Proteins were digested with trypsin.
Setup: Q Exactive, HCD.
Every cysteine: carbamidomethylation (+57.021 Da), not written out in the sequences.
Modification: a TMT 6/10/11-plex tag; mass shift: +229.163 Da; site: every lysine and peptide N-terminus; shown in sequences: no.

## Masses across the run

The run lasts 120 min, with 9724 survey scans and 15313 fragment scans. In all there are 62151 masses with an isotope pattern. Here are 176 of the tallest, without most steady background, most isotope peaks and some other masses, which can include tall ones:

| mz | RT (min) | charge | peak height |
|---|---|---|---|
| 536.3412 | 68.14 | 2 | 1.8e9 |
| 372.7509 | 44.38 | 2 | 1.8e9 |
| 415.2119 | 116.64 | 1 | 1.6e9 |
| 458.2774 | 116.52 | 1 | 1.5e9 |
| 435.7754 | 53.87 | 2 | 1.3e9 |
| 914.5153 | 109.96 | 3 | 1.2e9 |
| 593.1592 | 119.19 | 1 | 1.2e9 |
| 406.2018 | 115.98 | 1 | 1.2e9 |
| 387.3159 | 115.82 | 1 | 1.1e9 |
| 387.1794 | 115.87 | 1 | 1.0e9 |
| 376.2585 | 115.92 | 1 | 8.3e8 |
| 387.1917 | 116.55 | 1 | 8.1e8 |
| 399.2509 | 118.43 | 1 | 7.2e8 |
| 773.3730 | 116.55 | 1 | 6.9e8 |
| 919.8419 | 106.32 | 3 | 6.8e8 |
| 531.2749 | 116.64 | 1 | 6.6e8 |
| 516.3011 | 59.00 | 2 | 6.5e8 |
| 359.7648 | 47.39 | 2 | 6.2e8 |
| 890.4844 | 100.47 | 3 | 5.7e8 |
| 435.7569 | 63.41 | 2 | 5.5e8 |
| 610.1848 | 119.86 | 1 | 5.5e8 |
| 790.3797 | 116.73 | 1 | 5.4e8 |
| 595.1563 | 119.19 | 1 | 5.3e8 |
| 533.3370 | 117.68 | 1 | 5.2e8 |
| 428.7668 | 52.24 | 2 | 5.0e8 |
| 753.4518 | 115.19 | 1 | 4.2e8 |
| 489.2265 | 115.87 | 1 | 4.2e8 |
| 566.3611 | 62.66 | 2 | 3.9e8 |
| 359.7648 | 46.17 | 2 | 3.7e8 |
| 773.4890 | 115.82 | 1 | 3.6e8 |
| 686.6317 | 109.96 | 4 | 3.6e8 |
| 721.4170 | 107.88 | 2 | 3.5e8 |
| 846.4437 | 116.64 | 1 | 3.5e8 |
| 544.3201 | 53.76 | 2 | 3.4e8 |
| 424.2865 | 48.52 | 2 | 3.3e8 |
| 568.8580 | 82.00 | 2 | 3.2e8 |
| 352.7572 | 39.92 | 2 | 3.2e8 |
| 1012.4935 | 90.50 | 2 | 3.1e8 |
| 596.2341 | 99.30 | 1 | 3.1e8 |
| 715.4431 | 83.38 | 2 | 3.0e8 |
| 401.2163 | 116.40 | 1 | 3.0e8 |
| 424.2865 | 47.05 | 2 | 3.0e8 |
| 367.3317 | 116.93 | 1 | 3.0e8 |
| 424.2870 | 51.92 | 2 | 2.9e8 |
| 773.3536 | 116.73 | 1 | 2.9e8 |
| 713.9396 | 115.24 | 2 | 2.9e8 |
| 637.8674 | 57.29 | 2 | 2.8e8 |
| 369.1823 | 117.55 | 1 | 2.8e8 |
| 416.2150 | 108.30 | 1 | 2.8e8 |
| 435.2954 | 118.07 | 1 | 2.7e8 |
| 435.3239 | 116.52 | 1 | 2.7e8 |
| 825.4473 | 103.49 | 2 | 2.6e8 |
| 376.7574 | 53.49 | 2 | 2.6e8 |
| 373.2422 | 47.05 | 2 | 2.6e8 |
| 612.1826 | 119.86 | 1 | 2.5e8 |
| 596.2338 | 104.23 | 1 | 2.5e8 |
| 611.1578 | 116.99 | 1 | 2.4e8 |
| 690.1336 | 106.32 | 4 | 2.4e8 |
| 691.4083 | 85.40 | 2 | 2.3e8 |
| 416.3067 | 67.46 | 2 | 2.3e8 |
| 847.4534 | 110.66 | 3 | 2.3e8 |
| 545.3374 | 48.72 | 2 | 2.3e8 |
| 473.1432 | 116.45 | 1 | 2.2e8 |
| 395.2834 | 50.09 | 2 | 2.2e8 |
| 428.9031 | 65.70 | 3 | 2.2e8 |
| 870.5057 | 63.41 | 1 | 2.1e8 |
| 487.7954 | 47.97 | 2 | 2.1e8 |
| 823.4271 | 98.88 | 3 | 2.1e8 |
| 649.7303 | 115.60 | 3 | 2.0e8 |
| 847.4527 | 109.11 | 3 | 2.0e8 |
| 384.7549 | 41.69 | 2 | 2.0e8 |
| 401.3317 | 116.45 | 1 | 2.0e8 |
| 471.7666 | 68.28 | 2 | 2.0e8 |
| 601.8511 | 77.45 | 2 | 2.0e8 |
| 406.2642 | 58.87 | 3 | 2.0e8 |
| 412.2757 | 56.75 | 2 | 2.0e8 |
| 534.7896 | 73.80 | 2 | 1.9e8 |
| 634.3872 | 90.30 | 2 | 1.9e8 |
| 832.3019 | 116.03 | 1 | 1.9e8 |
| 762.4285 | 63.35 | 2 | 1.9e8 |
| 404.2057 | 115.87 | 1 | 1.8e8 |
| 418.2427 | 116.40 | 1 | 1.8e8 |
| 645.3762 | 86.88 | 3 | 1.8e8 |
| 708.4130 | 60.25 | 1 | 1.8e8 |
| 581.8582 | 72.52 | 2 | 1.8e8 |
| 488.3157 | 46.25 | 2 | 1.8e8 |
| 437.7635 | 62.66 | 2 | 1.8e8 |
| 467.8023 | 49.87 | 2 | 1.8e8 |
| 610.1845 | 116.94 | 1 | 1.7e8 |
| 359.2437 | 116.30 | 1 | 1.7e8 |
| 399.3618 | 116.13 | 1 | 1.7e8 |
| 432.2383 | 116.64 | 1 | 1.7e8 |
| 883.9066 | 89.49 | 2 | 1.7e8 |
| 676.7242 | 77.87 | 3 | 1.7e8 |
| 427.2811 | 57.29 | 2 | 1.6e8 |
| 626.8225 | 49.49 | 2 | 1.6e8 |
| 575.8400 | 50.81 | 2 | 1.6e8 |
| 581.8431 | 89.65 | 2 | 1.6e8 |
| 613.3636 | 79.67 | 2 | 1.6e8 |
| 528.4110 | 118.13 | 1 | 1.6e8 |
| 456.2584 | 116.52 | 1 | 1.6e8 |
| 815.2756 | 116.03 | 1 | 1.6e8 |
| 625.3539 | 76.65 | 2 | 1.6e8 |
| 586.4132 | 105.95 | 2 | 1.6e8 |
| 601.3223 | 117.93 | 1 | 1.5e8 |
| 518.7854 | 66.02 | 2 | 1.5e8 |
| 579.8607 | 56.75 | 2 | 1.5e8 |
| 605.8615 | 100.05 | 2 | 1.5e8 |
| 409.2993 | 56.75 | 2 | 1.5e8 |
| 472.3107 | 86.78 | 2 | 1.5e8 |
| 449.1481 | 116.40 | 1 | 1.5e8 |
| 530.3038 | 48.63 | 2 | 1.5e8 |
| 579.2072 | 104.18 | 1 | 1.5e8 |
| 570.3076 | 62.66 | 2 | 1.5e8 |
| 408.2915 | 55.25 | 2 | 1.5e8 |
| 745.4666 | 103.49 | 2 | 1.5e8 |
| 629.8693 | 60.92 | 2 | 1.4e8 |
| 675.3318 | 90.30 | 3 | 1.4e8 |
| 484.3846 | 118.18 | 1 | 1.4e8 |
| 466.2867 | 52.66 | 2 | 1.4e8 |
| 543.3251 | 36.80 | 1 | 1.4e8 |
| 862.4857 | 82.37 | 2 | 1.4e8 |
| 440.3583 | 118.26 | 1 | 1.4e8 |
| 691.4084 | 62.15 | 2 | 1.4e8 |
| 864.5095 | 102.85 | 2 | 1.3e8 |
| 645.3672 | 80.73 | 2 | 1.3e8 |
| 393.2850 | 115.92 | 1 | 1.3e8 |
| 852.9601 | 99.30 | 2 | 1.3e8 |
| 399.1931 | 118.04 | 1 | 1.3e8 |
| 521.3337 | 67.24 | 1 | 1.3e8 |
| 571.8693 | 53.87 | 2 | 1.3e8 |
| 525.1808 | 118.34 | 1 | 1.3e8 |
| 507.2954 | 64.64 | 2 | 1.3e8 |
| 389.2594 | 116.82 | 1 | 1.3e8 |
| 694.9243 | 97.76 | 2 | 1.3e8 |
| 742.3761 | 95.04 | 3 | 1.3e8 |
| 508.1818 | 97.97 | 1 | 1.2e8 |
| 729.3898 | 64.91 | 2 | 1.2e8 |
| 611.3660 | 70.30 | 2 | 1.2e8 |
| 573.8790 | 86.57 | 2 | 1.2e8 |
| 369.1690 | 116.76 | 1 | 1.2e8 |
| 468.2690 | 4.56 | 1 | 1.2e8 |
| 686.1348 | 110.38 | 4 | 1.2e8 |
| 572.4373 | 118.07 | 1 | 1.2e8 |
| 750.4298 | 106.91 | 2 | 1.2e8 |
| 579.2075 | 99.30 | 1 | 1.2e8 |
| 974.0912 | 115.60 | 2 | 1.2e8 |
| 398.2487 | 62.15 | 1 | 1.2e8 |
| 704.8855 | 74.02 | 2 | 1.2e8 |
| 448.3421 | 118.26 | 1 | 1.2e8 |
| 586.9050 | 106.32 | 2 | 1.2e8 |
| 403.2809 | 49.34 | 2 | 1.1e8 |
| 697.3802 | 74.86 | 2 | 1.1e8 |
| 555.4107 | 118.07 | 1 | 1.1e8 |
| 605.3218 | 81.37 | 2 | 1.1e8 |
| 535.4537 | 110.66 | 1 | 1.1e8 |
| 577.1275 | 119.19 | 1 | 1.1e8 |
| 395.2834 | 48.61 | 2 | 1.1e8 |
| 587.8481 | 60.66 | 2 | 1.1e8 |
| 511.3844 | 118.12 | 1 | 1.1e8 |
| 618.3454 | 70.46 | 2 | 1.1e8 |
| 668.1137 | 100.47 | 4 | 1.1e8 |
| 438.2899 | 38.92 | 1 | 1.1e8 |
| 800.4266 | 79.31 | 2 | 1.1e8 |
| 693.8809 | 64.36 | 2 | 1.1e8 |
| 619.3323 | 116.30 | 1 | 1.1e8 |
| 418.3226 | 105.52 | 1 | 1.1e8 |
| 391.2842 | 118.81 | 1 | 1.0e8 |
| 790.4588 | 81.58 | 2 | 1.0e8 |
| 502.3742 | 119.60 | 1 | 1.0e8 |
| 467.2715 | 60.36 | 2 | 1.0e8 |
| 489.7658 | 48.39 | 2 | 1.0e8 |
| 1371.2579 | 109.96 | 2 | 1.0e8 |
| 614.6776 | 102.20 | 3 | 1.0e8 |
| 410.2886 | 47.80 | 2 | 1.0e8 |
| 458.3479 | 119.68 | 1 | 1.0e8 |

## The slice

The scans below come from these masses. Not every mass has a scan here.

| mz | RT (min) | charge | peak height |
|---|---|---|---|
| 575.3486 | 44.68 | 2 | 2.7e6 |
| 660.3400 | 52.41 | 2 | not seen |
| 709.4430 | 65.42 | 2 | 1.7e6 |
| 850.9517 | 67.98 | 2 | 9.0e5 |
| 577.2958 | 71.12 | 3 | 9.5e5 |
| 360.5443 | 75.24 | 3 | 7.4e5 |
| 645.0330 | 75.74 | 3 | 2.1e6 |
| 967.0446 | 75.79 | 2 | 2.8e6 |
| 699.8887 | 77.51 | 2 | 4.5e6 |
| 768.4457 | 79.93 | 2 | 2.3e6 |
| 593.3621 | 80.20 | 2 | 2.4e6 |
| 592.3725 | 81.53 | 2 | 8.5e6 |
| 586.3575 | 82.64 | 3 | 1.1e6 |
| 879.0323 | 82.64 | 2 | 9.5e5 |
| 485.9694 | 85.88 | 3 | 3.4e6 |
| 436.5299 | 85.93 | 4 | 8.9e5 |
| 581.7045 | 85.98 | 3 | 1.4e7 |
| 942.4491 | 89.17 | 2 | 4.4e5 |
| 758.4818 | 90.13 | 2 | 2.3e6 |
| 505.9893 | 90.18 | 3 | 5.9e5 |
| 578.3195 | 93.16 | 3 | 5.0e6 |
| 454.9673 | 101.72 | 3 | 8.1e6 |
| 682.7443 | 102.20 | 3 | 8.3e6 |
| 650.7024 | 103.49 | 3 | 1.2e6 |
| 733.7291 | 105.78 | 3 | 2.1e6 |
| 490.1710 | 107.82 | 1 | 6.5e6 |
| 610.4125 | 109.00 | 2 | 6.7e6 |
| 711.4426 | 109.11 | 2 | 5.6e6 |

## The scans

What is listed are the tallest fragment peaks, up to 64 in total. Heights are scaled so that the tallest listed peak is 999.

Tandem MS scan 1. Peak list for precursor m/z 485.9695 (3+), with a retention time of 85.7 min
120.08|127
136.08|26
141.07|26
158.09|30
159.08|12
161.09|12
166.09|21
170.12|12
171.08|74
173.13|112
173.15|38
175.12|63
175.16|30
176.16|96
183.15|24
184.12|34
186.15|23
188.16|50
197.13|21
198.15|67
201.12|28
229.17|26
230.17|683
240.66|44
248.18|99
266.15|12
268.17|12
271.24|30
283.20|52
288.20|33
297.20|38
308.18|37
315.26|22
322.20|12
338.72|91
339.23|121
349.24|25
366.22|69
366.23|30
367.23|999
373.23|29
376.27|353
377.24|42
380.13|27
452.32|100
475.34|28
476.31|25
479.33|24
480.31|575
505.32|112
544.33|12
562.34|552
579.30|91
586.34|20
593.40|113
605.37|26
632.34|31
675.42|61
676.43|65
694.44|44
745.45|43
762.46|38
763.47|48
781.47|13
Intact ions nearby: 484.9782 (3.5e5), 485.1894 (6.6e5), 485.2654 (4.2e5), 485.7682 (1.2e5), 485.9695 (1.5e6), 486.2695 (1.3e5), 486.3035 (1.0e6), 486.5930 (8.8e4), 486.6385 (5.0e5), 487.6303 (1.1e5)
Interpretation: HILTSIGEK
Reliability: very high
Other possibilities: none close
Annotated peaks: 376.27 [y1 +K] | 505.32 [y2 +E] | 562.34 [y3 +G] | 675.42 [y4 +I] | 762.46 [y5 +S] | 367.23 [b1 +H] | 184.12 [b1²⁺] | 480.31 [b2 +I] | 240.66 [b2²⁺] | 593.40 [b3 +L] | 297.20 [b3²⁺] | 694.44 [b4 +T] | 781.47 [b5 +S] | 544.33 [y3-H2O] | 676.43 [b4-H2O] | 338.72 [b4-H2O²⁺] | 763.47 [b5-H2O] | 339.23 [a1] | 452.32 [a2] | 173.13 [int(SI-CO)] | 201.12 [int(SI)] | 230.17 [intact tag]

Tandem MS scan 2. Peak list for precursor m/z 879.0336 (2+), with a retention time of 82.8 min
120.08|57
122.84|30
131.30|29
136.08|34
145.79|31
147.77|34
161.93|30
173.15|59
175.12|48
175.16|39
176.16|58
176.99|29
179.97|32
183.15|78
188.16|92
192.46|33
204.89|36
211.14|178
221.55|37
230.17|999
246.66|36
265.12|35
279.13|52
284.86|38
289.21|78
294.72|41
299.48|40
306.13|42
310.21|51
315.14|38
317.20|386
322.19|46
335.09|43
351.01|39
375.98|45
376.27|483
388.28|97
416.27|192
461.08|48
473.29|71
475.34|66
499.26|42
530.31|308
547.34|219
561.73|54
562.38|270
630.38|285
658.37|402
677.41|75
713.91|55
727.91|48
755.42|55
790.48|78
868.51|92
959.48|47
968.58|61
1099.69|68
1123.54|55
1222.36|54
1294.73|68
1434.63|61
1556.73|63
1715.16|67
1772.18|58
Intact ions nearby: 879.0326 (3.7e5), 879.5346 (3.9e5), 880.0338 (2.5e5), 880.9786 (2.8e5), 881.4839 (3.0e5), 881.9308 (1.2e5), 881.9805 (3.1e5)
Interpretation: SVGGQPVLIDSVK
Reliability: very high
Other possibilities: none close
Annotated peaks: 376.27 [y1 +K] | 475.34 [y2 +V] | 562.38 [y3 +S] | 677.41 [y4 +D] | 790.48 [y5 +I] | 1099.69 [y8 +PVL] | 317.20 [b1 +S] | 416.27 [b2 +V] | 473.29 [b3 +G] | 530.31 [b4 +G] | 658.37 [b5 +Q] | 755.42 [b6 +P] | 289.21 [a1] | 388.28 [a2] | 630.38 [a5] | 310.21 [int(PVL)] | 230.17 [intact tag]

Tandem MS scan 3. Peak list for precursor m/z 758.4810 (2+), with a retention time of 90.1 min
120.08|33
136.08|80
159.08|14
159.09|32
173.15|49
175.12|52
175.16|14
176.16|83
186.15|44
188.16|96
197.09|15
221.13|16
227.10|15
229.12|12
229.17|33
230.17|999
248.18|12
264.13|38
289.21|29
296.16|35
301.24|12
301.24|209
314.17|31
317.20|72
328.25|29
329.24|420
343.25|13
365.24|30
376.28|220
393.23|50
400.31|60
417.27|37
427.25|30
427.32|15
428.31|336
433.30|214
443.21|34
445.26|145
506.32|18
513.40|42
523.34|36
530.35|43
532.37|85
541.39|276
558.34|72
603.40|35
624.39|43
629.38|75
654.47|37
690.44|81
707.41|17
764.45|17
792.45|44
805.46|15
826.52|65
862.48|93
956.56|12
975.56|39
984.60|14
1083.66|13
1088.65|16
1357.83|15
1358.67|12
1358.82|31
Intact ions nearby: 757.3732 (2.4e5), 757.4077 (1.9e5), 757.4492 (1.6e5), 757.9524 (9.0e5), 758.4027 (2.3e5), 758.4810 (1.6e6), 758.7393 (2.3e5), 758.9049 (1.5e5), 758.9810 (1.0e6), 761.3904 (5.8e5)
Interpretation: VVLIGDSAVGK
Reliability: very high
Other possibilities: none close
Annotated peaks: 376.28 [y1 +K] | 433.30 [y2 +G] | 532.37 [y3 +V] | 603.40 [y4 +A] | 690.44 [y5 +S] | 805.46 [y6 +D] | 862.48 [y7 +G] | 975.56 [y8 +I] | 1088.65 [y9 +L] | 329.24 [b1 +V] | 428.31 [b2 +V] | 541.39 [b3 +L] | 654.47 [b4 +I] | 826.52 [b6 +GD] | 984.60 [b8 +SA] | 1083.66 [b9 +V] | 301.24 [a1] | 400.31 [a2] | 513.40 [a3] | 159.08 [int(SA)] | 230.17 [intact tag]

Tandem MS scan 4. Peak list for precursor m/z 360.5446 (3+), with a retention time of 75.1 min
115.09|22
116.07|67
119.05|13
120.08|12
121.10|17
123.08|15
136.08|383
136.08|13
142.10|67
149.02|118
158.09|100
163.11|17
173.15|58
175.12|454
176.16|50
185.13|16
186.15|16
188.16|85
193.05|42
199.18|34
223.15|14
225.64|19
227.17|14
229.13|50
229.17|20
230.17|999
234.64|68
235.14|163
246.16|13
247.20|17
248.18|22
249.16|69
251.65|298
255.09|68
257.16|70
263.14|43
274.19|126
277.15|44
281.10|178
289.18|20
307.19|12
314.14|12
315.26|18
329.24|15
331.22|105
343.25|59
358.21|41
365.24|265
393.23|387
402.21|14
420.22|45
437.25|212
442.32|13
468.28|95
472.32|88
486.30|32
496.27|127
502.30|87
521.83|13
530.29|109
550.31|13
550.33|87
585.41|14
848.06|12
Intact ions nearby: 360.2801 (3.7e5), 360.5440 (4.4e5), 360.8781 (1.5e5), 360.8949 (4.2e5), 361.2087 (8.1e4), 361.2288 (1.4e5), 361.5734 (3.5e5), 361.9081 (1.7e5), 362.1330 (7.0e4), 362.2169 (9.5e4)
Interpretation: unknown

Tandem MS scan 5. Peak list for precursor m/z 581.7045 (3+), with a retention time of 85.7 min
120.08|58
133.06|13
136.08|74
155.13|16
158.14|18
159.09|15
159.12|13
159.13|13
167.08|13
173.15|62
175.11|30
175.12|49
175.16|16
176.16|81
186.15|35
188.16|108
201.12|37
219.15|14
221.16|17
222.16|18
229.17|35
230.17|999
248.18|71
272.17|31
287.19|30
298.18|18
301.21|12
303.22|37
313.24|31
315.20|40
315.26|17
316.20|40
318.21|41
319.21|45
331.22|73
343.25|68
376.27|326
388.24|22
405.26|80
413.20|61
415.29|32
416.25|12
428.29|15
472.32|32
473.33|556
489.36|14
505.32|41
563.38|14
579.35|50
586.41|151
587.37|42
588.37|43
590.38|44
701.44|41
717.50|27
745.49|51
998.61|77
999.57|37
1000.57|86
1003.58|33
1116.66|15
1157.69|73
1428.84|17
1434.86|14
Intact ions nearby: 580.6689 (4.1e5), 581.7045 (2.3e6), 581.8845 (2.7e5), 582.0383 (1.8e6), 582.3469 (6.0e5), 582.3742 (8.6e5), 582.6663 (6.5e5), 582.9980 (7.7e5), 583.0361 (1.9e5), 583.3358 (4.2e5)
Interpretation: TGKPSLDLPK
Reliability: very high
Other possibilities: none close
Annotated peaks: 376.27 [y1 +K] | 473.33 [y2 +P] | 586.41 [y3 +L] | 701.44 [y4 +D] | 998.61 [y7 +PSL] | 331.22 [b1 +T] | 388.24 [b2 +G] | 745.49 [b3 +K] | 1157.69 [b7] | 579.35 [b7²⁺] | 303.22 [a1] | 717.50 [a3] | 298.18 [int(PSL)] | 413.20 [int(PSLD)] | 230.17 [intact tag]

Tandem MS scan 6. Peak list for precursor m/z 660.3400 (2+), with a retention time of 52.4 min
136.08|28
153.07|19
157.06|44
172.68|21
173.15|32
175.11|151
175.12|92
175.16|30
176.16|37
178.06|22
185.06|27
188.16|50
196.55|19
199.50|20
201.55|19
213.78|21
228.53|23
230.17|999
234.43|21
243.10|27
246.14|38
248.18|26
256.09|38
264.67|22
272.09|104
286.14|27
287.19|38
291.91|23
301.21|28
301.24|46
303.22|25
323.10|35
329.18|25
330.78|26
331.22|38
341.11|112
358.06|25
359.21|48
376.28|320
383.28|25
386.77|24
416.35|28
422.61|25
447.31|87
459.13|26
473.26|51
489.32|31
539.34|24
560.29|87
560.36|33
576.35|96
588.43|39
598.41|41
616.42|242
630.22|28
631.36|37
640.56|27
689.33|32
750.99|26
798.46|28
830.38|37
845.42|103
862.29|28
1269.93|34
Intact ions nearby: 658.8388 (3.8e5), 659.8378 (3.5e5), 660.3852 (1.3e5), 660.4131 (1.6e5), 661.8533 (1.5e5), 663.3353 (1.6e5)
Interpretation: unassigned

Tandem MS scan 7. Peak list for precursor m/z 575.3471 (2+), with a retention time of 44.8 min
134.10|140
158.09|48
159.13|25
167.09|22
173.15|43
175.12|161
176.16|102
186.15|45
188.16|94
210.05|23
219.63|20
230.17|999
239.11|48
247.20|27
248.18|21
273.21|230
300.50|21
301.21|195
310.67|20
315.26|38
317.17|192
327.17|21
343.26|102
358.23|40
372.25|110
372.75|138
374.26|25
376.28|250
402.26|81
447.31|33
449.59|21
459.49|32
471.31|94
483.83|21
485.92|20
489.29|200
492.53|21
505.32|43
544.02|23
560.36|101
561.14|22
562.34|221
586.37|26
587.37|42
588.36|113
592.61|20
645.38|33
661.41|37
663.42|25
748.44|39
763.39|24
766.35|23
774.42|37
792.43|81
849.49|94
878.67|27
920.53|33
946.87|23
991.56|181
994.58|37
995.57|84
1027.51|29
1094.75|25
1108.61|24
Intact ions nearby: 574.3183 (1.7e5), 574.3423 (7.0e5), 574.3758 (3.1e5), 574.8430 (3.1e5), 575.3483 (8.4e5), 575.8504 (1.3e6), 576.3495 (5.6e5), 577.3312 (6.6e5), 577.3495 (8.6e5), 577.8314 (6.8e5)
Interpretation: ATSVGEK
Reliability: very high
Other possibilities: none close
Annotated peaks: 376.28 [y1 +K] | 505.32 [y2 +E] | 562.34 [y3 +G] | 661.41 [y4 +V] | 748.44 [y5 +S] | 849.49 [y6 +T] | 301.21 [b1 +A] | 402.26 [b2 +T] | 489.29 [b3 +S] | 588.36 [b4 +V] | 645.38 [b5 +G] | 774.42 [b6 +E] | 273.21 [a1] | 374.26 [a2] | 560.36 [a4] | 230.17 [intact tag]

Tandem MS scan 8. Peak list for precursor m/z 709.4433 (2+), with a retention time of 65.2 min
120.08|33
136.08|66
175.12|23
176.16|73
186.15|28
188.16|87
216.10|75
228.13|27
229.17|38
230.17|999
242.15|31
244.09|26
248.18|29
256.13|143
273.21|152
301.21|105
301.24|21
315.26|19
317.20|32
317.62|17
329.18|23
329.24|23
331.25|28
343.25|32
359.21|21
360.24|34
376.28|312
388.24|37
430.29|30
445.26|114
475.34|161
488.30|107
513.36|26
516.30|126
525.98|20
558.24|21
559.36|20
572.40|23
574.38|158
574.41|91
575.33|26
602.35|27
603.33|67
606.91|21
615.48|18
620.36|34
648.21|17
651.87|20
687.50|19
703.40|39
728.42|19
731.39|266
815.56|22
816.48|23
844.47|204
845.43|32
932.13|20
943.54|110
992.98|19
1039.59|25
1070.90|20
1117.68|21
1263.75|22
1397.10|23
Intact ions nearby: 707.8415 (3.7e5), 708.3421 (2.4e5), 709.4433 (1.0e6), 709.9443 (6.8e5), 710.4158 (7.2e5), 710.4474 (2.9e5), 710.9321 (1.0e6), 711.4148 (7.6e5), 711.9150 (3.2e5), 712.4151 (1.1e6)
Interpretation: ASGASQLVVK
Reliability: very high
Other possibilities: none close
Annotated peaks: 376.28 [y1 +K] | 475.34 [y2 +V] | 574.41 [y3 +V] | 687.50 [y4 +L] | 815.56 [y5 +Q] | 1117.68 [y9] | 301.21 [b1 +A] | 388.24 [b2 +S] | 445.26 [b3 +G] | 516.30 [b4 +A] | 603.33 [b5 +S] | 731.39 [b6 +Q] | 844.47 [b7 +L] | 943.54 [b8 +V] | 273.21 [a1] | 360.24 [a2] | 488.30 [a4] | 575.33 [a5] | 703.40 [a6] | 816.48 [a7] | 216.10 [int(SQ)] | 242.15 [int(QL)] | 329.18 [int(SQL)] | 230.17 [intact tag]

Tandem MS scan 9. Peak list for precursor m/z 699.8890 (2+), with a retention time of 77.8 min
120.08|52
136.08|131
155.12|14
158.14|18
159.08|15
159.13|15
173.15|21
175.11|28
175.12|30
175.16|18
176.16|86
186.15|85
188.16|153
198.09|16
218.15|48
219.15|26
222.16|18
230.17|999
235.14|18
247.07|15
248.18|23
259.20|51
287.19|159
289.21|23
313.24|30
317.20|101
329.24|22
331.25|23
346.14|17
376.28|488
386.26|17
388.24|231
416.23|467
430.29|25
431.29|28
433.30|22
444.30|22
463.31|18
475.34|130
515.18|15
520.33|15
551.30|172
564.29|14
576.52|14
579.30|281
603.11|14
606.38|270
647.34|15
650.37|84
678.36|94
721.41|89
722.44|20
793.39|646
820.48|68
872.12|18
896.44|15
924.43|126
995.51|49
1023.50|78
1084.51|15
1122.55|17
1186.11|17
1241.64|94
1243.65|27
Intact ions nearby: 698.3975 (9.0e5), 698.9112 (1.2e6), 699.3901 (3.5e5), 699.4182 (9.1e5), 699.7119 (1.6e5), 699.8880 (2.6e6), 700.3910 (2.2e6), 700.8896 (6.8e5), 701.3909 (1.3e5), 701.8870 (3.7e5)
Interpretation: GEYVDMVK
Reliability: very high
Other possibilities: none close
Annotated peaks: 376.28 [y1 +K] | 475.34 [y2 +V] | 606.38 [y3 +M] | 721.41 [y4 +D] | 820.48 [y5 +V] | 287.19 [b1 +G] | 416.23 [b2 +E] | 579.30 [b3 +Y] | 678.36 [b4 +V] | 793.39 [b5 +D] | 924.43 [b6 +M] | 1023.50 [b7 +V] | 259.20 [a1] | 388.24 [a2] | 551.30 [a3] | 650.37 [a4] | 896.44 [a6] | 995.51 [a7] | 247.07 [int(DM)] | 346.14 [int(VDM)] | 136.08 [imm Y] | 230.17 [intact tag]

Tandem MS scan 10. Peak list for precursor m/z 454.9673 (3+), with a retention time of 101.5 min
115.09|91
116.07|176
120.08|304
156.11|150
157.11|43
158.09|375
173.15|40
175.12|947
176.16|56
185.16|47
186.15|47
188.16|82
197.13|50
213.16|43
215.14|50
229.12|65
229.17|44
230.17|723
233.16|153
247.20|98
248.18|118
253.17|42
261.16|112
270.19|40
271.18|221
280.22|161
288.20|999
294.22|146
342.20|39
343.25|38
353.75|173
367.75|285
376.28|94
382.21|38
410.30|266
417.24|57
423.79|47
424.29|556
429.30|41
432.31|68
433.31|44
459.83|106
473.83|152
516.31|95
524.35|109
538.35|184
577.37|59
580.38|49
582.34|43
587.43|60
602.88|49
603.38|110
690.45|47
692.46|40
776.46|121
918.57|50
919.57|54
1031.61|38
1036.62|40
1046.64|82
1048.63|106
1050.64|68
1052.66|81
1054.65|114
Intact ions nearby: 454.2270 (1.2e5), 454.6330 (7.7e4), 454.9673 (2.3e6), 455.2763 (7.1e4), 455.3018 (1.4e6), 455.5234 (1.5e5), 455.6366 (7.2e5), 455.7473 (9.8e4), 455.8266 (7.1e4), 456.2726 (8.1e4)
Interpretation: KFLVELR
Reliability: very high
Other possibilities: none close
Annotated peaks: 175.12 [y1 +R] | 288.20 [y2 +L] | 417.24 [y3 +E] | 516.31 [y4 +V] | 776.46 [y6 +FL] | 587.43 [b1 +K] | 294.22 [b1²⁺] | 367.75 [b2²⁺ +F] | 424.29 [b3²⁺ +L] | 473.83 [b4²⁺ +V] | 538.35 [b5²⁺ +E] | 157.11 [y1-H2O] | 158.09 [y1-NH3] | 270.19 [y2-H2O] | 271.18 [y2-NH3] | 185.16 [int(LV-CO)] | 213.16 [int(LV)] | 229.12 [int(VE)] | 233.16 [int(FL-CO)] | 261.16 [int(FL)] | 342.20 [int(LVE)] | 120.08 [imm F] | 230.17 [intact tag]

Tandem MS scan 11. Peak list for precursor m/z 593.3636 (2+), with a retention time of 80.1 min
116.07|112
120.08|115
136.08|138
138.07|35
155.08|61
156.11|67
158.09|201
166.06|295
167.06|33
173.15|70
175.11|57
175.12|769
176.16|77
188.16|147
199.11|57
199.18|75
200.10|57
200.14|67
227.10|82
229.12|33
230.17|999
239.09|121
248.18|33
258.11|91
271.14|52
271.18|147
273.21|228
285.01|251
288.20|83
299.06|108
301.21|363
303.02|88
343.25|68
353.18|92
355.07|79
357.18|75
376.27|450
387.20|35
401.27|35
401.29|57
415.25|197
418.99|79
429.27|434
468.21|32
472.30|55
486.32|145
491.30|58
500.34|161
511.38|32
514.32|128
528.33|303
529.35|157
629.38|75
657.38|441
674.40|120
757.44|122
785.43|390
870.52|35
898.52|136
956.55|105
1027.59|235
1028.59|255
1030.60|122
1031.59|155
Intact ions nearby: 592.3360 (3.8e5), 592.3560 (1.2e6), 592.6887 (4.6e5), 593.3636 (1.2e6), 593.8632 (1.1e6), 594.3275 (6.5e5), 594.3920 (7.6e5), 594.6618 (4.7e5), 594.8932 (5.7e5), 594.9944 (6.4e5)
Interpretation: AQVEQLLR
Reliability: high
Other possibilities: none close
Annotated peaks: 175.12 [y1 +R] | 288.20 [y2 +L] | 401.29 [y3 +L] | 529.35 [y4 +Q] | 301.21 [b1 +A] | 429.27 [b2 +Q] | 528.33 [b3 +V] | 657.38 [b4 +E] | 785.43 [b5 +Q] | 898.52 [b6 +L] | 158.09 [y1-NH3] | 271.18 [y2-NH3] | 273.21 [a1] | 401.27 [a2] | 500.34 [a3] | 629.38 [a4] | 757.44 [a5] | 870.52 [a6] | 357.18 [int(QVE)] | 230.17 [intact tag]

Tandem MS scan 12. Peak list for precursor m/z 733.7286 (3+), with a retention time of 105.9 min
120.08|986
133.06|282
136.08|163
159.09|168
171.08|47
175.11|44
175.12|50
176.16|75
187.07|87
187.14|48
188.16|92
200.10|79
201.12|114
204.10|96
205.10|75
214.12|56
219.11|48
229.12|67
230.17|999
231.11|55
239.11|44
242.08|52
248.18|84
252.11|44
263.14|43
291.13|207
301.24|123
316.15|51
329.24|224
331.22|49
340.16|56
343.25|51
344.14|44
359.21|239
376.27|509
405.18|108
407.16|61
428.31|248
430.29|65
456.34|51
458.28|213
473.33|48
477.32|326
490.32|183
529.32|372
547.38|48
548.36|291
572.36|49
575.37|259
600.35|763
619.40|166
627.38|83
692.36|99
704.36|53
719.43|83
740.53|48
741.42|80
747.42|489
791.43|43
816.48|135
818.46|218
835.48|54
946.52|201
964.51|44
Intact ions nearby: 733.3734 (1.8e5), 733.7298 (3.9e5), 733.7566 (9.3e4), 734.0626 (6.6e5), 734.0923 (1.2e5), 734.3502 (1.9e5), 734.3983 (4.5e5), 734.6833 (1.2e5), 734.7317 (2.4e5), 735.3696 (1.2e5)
Interpretation: EVAAFAQFGSDLDAATK
Reliability: very high
Other possibilities: none close
Annotated peaks: 376.27 [y1 +K] | 477.32 [y2 +T] | 548.36 [y3 +A] | 619.40 [y4 +A] | 359.21 [b1 +E] | 458.28 [b2 +V] | 529.32 [b3 +A] | 600.35 [b4 +A] | 747.42 [b5 +F] | 818.46 [b6 +A] | 946.52 [b7 +Q] | 331.22 [a1] | 430.29 [a2] | 572.36 [a4] | 719.43 [a5] | 187.07 [int(DA)] | 200.10 [int(AQ)] | 201.12 [int(DL-CO)] | 205.10 [int(FG)] | 219.11 [int(AF)] | 229.12 [int(DL)] | 316.15 [int(SDL)] | 344.14 [int(DLD)] | 407.16 [int(FGSD)] | 120.08 [imm F] | 230.17 [intact tag]

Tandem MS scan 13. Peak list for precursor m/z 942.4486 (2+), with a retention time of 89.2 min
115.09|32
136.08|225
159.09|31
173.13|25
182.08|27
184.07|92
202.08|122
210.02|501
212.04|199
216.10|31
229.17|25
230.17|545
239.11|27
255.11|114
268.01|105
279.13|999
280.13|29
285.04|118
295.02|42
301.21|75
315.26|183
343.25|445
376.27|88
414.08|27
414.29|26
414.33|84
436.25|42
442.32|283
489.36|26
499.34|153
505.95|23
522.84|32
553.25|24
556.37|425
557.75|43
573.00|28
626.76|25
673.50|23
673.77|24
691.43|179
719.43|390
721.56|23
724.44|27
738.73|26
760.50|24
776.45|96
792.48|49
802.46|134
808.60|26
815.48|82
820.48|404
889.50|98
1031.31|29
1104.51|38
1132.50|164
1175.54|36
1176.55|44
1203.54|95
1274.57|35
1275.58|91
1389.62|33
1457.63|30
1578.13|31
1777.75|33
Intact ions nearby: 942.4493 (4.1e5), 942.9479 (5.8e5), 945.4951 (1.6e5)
Interpretation: no peptide assigned

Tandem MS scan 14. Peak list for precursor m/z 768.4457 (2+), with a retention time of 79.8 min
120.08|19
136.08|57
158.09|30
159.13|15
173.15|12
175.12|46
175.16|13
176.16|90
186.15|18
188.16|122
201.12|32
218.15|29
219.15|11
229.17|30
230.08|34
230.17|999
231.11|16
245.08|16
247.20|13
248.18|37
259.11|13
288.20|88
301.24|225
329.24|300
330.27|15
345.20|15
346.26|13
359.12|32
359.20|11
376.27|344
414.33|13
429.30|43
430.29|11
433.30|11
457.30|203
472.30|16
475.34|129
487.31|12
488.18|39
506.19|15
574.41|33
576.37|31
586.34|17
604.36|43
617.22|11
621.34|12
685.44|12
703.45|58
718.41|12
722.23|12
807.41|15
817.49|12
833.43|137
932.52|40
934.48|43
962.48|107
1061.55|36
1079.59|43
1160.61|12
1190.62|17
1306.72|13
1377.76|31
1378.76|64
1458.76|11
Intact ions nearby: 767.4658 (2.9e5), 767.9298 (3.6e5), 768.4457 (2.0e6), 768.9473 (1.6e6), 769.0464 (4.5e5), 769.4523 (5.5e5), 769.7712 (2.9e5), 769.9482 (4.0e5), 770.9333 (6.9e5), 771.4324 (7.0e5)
Interpretation: VQFGGDEVVK
Reliability: very high
Other possibilities: none close
Annotated peaks: 376.27 [y1 +K] | 475.34 [y2 +V] | 574.41 [y3 +V] | 703.45 [y4 +E] | 932.52 [y7 +GGD] | 1079.59 [y8 +F] | 329.24 [b1 +V] | 457.30 [b2 +Q] | 604.36 [b3 +F] | 718.41 [b5 +GG] | 833.43 [b6 +D] | 962.48 [b7 +E] | 1061.55 [b8 +V] | 1160.61 [b9 +V] | 685.44 [y4-H2O] | 1190.62 [y9-NH3] | 301.24 [a1] | 429.30 [a2] | 576.37 [a3] | 934.48 [a7] | 230.08 [int(GGD)] | 245.08 [int(DE)] | 359.12 [int(GGDE)] | 120.08 [imm F] | 230.17 [intact tag]

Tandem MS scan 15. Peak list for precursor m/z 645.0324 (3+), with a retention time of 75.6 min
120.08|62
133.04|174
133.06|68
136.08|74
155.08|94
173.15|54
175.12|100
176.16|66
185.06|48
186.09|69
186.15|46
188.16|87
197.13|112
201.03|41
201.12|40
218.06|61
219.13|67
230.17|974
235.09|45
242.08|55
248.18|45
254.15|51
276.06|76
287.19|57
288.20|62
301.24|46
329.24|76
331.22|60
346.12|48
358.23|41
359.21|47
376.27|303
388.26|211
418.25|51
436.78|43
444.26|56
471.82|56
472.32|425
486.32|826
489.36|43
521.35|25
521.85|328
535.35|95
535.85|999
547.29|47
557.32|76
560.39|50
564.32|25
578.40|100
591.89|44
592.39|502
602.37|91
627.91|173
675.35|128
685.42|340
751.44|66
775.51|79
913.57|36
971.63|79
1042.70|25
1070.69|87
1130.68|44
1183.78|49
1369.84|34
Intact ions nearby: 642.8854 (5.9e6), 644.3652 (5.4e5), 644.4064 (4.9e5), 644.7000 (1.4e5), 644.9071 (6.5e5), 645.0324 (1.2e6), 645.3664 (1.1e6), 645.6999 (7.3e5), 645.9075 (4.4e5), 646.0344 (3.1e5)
Interpretation: TSKPVVIADCGQIS
Reliability: very high
Other possibilities: none close
Annotated peaks: 219.13 [y2 +IS] | 331.22 [b1 +T] | 418.25 [b2 +S] | 775.51 [b3 +K] | 388.26 [b3²⁺] | 436.78 [b4²⁺ +P] | 971.63 [b5 +V] | 486.32 [b5²⁺] | 1070.69 [b6 +V] | 535.85 [b6²⁺] | 1183.78 [b7 +I] | 592.39 [b7²⁺] | 627.91 [b8²⁺ +A] | 1369.84 [b9 +D] | 685.42 [b9²⁺] | 201.12 [y2-H2O] | 1042.70 [a6] | 186.09 [int(GQ)] | 197.13 [int(PV)] | 218.06 [int(CG)] | 276.06 [int(DC)] | 346.12 [int(CGQ)] | 133.04 [imm C(cam)] | 230.17 [intact tag]

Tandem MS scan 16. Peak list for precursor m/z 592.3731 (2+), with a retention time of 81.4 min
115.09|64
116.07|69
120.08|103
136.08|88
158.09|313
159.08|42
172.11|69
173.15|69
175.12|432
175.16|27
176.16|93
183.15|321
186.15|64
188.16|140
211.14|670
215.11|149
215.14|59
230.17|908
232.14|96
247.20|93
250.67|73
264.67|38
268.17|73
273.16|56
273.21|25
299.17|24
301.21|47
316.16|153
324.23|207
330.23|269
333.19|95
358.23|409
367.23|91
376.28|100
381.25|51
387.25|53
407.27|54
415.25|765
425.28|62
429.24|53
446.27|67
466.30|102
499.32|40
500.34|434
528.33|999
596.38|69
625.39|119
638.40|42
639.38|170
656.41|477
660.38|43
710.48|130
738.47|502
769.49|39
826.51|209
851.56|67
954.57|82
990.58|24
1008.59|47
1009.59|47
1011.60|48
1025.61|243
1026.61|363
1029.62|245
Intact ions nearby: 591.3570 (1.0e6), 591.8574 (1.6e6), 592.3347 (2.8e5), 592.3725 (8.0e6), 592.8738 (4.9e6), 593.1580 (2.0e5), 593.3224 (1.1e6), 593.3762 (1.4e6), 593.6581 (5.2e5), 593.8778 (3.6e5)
Interpretation: QGIPLITGR
Reliability: very high
Other possibilities: none close
Annotated peaks: 175.12 [y1 +R] | 232.14 [y2 +G] | 333.19 [y3 +T] | 446.27 [y4 +I] | 656.41 [y6 +PL] | 769.49 [y7 +I] | 826.51 [y8 +G] | 358.23 [b1 +Q] | 415.25 [b2 +G] | 528.33 [b3 +I] | 625.39 [b4 +P] | 738.47 [b5 +L] | 851.56 [b6 +I] | 158.09 [y1-NH3] | 215.11 [y2-NH3] | 316.16 [y3-NH3] | 429.24 [y4-NH3] | 638.40 [y6-H2O] | 639.38 [y6-NH3] | 330.23 [a1] | 387.25 [a2] | 500.34 [a3] | 710.48 [a5] | 159.08 [int(TG)] | 183.15 [int(IP-CO)] | 211.14 [int(IP)] | 215.14 [int(IT)] | 268.17 [int(GIP)] | 324.23 [int(IPL)] | 381.25 [int(GIPL)] | 425.28 [int(PLIT)] | 230.17 [intact tag]

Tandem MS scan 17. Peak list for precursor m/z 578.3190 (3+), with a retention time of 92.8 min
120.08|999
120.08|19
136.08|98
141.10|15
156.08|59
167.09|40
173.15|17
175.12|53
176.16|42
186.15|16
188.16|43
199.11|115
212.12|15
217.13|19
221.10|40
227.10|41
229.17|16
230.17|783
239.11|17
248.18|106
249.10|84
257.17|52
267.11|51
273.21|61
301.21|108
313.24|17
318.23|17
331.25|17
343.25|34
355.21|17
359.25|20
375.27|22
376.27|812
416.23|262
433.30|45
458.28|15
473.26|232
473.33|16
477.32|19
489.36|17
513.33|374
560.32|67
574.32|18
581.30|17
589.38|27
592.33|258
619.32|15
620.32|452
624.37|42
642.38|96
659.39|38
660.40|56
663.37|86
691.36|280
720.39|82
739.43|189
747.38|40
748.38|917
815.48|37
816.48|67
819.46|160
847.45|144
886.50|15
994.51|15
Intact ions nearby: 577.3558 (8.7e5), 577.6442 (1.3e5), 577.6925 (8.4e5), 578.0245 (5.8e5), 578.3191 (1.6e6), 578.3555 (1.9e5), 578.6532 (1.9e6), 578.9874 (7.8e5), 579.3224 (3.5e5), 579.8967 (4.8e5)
Interpretation: ADGFAGVFPEHK
Reliability: very high
Other possibilities: none close
Annotated peaks: 376.27 [y1 +K] | 513.33 [y2 +H] | 257.17 [y2²⁺] | 642.38 [y3 +E] | 739.43 [y4 +P] | 886.50 [y5 +F] | 301.21 [b1 +A] | 416.23 [b2 +D] | 473.26 [b3 +G] | 620.32 [b4 +F] | 691.36 [b5 +A] | 748.38 [b6 +G] | 847.45 [b7 +V] | 994.51 [b8 +F] | 359.25 [y1-NH3] | 624.37 [y3-H2O] | 273.21 [a1] | 592.33 [a4] | 663.37 [a5] | 720.39 [a6] | 819.46 [a7] | 199.11 [int(PE-CO)] | 227.10 [int(PE)] | 249.10 [int(EH-H2O)] | 267.11 [int(EH)] | 120.08 [imm F] | 230.17 [intact tag]

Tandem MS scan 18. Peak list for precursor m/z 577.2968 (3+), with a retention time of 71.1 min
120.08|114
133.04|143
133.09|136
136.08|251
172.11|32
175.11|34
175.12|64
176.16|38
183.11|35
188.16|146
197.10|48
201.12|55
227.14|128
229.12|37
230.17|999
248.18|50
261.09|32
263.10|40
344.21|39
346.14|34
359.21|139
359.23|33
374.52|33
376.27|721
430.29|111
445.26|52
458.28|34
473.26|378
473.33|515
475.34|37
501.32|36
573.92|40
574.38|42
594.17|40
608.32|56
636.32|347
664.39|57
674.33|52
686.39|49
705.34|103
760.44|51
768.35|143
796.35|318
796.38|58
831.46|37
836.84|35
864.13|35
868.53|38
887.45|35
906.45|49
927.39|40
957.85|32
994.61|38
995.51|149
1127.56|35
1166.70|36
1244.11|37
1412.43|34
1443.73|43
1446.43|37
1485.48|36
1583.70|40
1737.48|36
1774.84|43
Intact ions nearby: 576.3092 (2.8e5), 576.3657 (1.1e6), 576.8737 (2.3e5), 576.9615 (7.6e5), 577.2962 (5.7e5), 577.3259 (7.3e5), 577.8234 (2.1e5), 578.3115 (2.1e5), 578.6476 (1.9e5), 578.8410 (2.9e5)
Interpretation: NEYCMEVTPK isolated at M+1
Reliability: very high
Other possibilities: none close
Annotated peaks: 376.27 [y1 +K] | 473.33 [y2 +P] | 574.38 [y3 +T] | 344.21 [b1 +N] | 473.26 [b2 +E] | 636.32 [b3 +Y] | 796.35 [b4 +C] | 927.39 [b5 +M] | 445.26 [a2] | 608.32 [a3] | 768.35 [a4] | 183.11 [int(VT-H2O)] | 201.12 [int(VT)] | 229.12 [int(EV)] | 261.09 [int(ME)] | 133.04 [imm C(cam)] | 136.08 [imm Y] | 230.17 [intact tag]

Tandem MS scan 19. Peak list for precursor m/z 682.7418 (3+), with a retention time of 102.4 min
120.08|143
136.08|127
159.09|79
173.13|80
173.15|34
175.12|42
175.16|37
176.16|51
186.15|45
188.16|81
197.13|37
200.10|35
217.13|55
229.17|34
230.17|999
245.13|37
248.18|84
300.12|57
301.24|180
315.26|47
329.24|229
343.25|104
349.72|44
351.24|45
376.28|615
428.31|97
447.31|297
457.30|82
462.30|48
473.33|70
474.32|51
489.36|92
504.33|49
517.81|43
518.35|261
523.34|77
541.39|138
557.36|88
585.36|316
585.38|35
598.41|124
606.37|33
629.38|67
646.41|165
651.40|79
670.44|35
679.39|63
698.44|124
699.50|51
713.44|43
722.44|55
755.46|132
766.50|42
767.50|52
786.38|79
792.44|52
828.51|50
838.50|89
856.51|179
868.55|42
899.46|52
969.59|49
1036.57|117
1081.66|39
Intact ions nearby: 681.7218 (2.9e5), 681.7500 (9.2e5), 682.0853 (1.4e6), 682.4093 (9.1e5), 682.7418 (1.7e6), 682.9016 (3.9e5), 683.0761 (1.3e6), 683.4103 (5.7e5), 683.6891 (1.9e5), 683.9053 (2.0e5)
Interpretation: LNQIGTLTESIQAAK isolated at M+1
Reliability: very high
Other possibilities: none close
Annotated peaks: 376.28 [y1 +K] | 447.31 [y2 +A] | 518.35 [y3 +A] | 646.41 [y4 +Q] | 343.25 [b1 +L] | 457.30 [b2 +N] | 585.36 [b3 +Q] | 698.44 [b4 +I] | 755.46 [b5 +G] | 856.51 [b6 +T] | 969.59 [b7 +L] | 629.38 [y4-NH3] | 828.51 [y6-H2O] | 838.50 [b6-H2O] | 315.26 [a1] | 557.36 [a3] | 670.44 [a4] | 230.17 [intact tag]

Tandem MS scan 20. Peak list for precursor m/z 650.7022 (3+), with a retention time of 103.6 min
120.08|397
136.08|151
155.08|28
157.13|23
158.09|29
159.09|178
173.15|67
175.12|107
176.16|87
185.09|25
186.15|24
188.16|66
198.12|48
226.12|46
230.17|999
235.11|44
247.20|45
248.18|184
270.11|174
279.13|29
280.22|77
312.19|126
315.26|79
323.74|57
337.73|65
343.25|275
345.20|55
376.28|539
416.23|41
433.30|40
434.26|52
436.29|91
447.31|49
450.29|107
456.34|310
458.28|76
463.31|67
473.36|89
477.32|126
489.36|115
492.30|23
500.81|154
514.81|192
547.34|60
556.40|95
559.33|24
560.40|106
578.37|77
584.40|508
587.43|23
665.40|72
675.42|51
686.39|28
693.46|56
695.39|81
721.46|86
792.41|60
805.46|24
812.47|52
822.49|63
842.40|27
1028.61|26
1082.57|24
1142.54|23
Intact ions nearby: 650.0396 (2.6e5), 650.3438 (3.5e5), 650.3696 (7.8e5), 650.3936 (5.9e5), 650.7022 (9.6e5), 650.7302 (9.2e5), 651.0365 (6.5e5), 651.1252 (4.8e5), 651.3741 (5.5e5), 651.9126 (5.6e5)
Interpretation: LLQHFPGDFSTTK isolated at M+1
Reliability: very high
Other possibilities: none close
Annotated peaks: 376.28 [y1 +K] | 477.32 [y2 +T] | 578.37 [y3 +T] | 665.40 [y4 +S] | 812.47 [y5 +F] | 343.25 [b1 +L] | 456.34 [b2 +L] | 584.40 [b3 +Q] | 721.46 [b4 +H] | 315.26 [a1] | 556.40 [a3] | 693.46 [a4] | 270.11 [int(PGD)] | 120.08 [imm F] | 230.17 [intact tag]

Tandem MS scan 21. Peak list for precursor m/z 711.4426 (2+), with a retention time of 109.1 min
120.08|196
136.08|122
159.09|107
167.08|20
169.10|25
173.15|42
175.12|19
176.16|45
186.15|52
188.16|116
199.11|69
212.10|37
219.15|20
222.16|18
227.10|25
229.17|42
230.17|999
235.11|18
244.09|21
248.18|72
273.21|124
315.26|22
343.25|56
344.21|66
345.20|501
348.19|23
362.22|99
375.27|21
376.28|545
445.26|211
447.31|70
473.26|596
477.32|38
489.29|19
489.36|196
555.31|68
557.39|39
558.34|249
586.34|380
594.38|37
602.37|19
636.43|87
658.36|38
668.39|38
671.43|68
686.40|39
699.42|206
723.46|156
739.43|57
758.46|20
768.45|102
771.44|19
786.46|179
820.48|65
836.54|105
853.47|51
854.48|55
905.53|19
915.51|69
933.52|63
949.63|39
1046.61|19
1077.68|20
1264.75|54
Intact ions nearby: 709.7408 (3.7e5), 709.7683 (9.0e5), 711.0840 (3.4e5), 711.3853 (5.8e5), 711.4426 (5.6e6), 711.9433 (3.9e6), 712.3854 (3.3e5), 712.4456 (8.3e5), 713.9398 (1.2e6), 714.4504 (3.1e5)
Interpretation: DQILSFLK
Reliability: very high
Other possibilities: none close
Annotated peaks: 376.28 [y1 +K] | 489.36 [y2 +L] | 636.43 [y3 +F] | 723.46 [y4 +S] | 836.54 [y5 +L] | 949.63 [y6 +I] | 1077.68 [y7 +Q] | 345.20 [b1 +D] | 473.26 [b2 +Q] | 586.34 [b3 +I] | 699.42 [b4 +L] | 786.46 [b5 +S] | 933.52 [b6 +F] | 1046.61 [b7 +L] | 768.45 [b5-H2O] | 915.51 [b6-H2O] | 445.26 [a2] | 558.34 [a3] | 671.43 [a4] | 758.46 [a5] | 905.53 [a6] | 235.11 [int(SF)] | 348.19 [int(LSF)] | 120.08 [imm F] | 230.17 [intact tag]

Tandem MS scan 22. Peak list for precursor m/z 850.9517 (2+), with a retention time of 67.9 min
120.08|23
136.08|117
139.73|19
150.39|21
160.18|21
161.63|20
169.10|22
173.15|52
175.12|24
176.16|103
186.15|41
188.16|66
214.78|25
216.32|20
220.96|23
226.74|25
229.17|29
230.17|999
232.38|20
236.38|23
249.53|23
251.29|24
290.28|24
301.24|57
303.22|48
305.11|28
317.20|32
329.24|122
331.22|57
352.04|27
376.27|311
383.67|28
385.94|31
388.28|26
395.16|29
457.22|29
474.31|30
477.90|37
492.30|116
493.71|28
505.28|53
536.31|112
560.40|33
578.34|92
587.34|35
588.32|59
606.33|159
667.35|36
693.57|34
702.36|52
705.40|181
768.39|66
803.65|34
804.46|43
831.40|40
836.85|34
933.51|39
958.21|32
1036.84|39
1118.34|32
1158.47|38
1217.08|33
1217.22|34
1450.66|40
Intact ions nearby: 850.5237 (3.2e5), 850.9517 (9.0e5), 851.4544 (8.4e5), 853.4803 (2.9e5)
Interpretation: no peptide assigned

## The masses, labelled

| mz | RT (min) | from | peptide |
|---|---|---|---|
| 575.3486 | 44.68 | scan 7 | ATSVGEK |
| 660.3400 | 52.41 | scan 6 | no label |
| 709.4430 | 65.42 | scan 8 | ASGASQLVVK |
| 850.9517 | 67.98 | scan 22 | no label |
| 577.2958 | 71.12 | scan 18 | NEYCMEVTPK isolated at M+1 |
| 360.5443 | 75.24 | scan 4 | no label |
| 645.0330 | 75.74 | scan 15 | TSKPVVIADCGQIS |
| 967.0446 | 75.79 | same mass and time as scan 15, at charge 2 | TSKPVVIADCGQIS |
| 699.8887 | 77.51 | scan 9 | GEYVDMVK |
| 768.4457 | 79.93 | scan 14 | VQFGGDEVVK |
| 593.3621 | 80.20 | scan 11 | AQVEQLLR |
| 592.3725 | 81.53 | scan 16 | QGIPLITGR |
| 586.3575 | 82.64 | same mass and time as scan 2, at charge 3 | SVGGQPVLIDSVK |
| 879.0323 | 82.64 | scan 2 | SVGGQPVLIDSVK |
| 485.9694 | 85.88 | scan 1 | HILTSIGEK |
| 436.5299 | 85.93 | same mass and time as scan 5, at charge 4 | TGKPSLDLPK |
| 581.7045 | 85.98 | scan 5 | TGKPSLDLPK |
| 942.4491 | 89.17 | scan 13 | no label |
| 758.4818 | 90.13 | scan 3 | VVLIGDSAVGK |
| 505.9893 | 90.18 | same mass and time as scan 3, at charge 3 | VVLIGDSAVGK |
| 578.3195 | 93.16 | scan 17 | ADGFAGVFPEHK |
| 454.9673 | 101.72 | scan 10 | KFLVELR |
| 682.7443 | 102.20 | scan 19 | LNQIGTLTESIQAAK isolated at M+1 |
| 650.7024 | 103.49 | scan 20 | LLQHFPGDFSTTK isolated at M+1 |
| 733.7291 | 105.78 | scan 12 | EVAAFAQFGSDLDAATK |
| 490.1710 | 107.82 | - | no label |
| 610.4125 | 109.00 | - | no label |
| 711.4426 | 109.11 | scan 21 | DQILSFLK |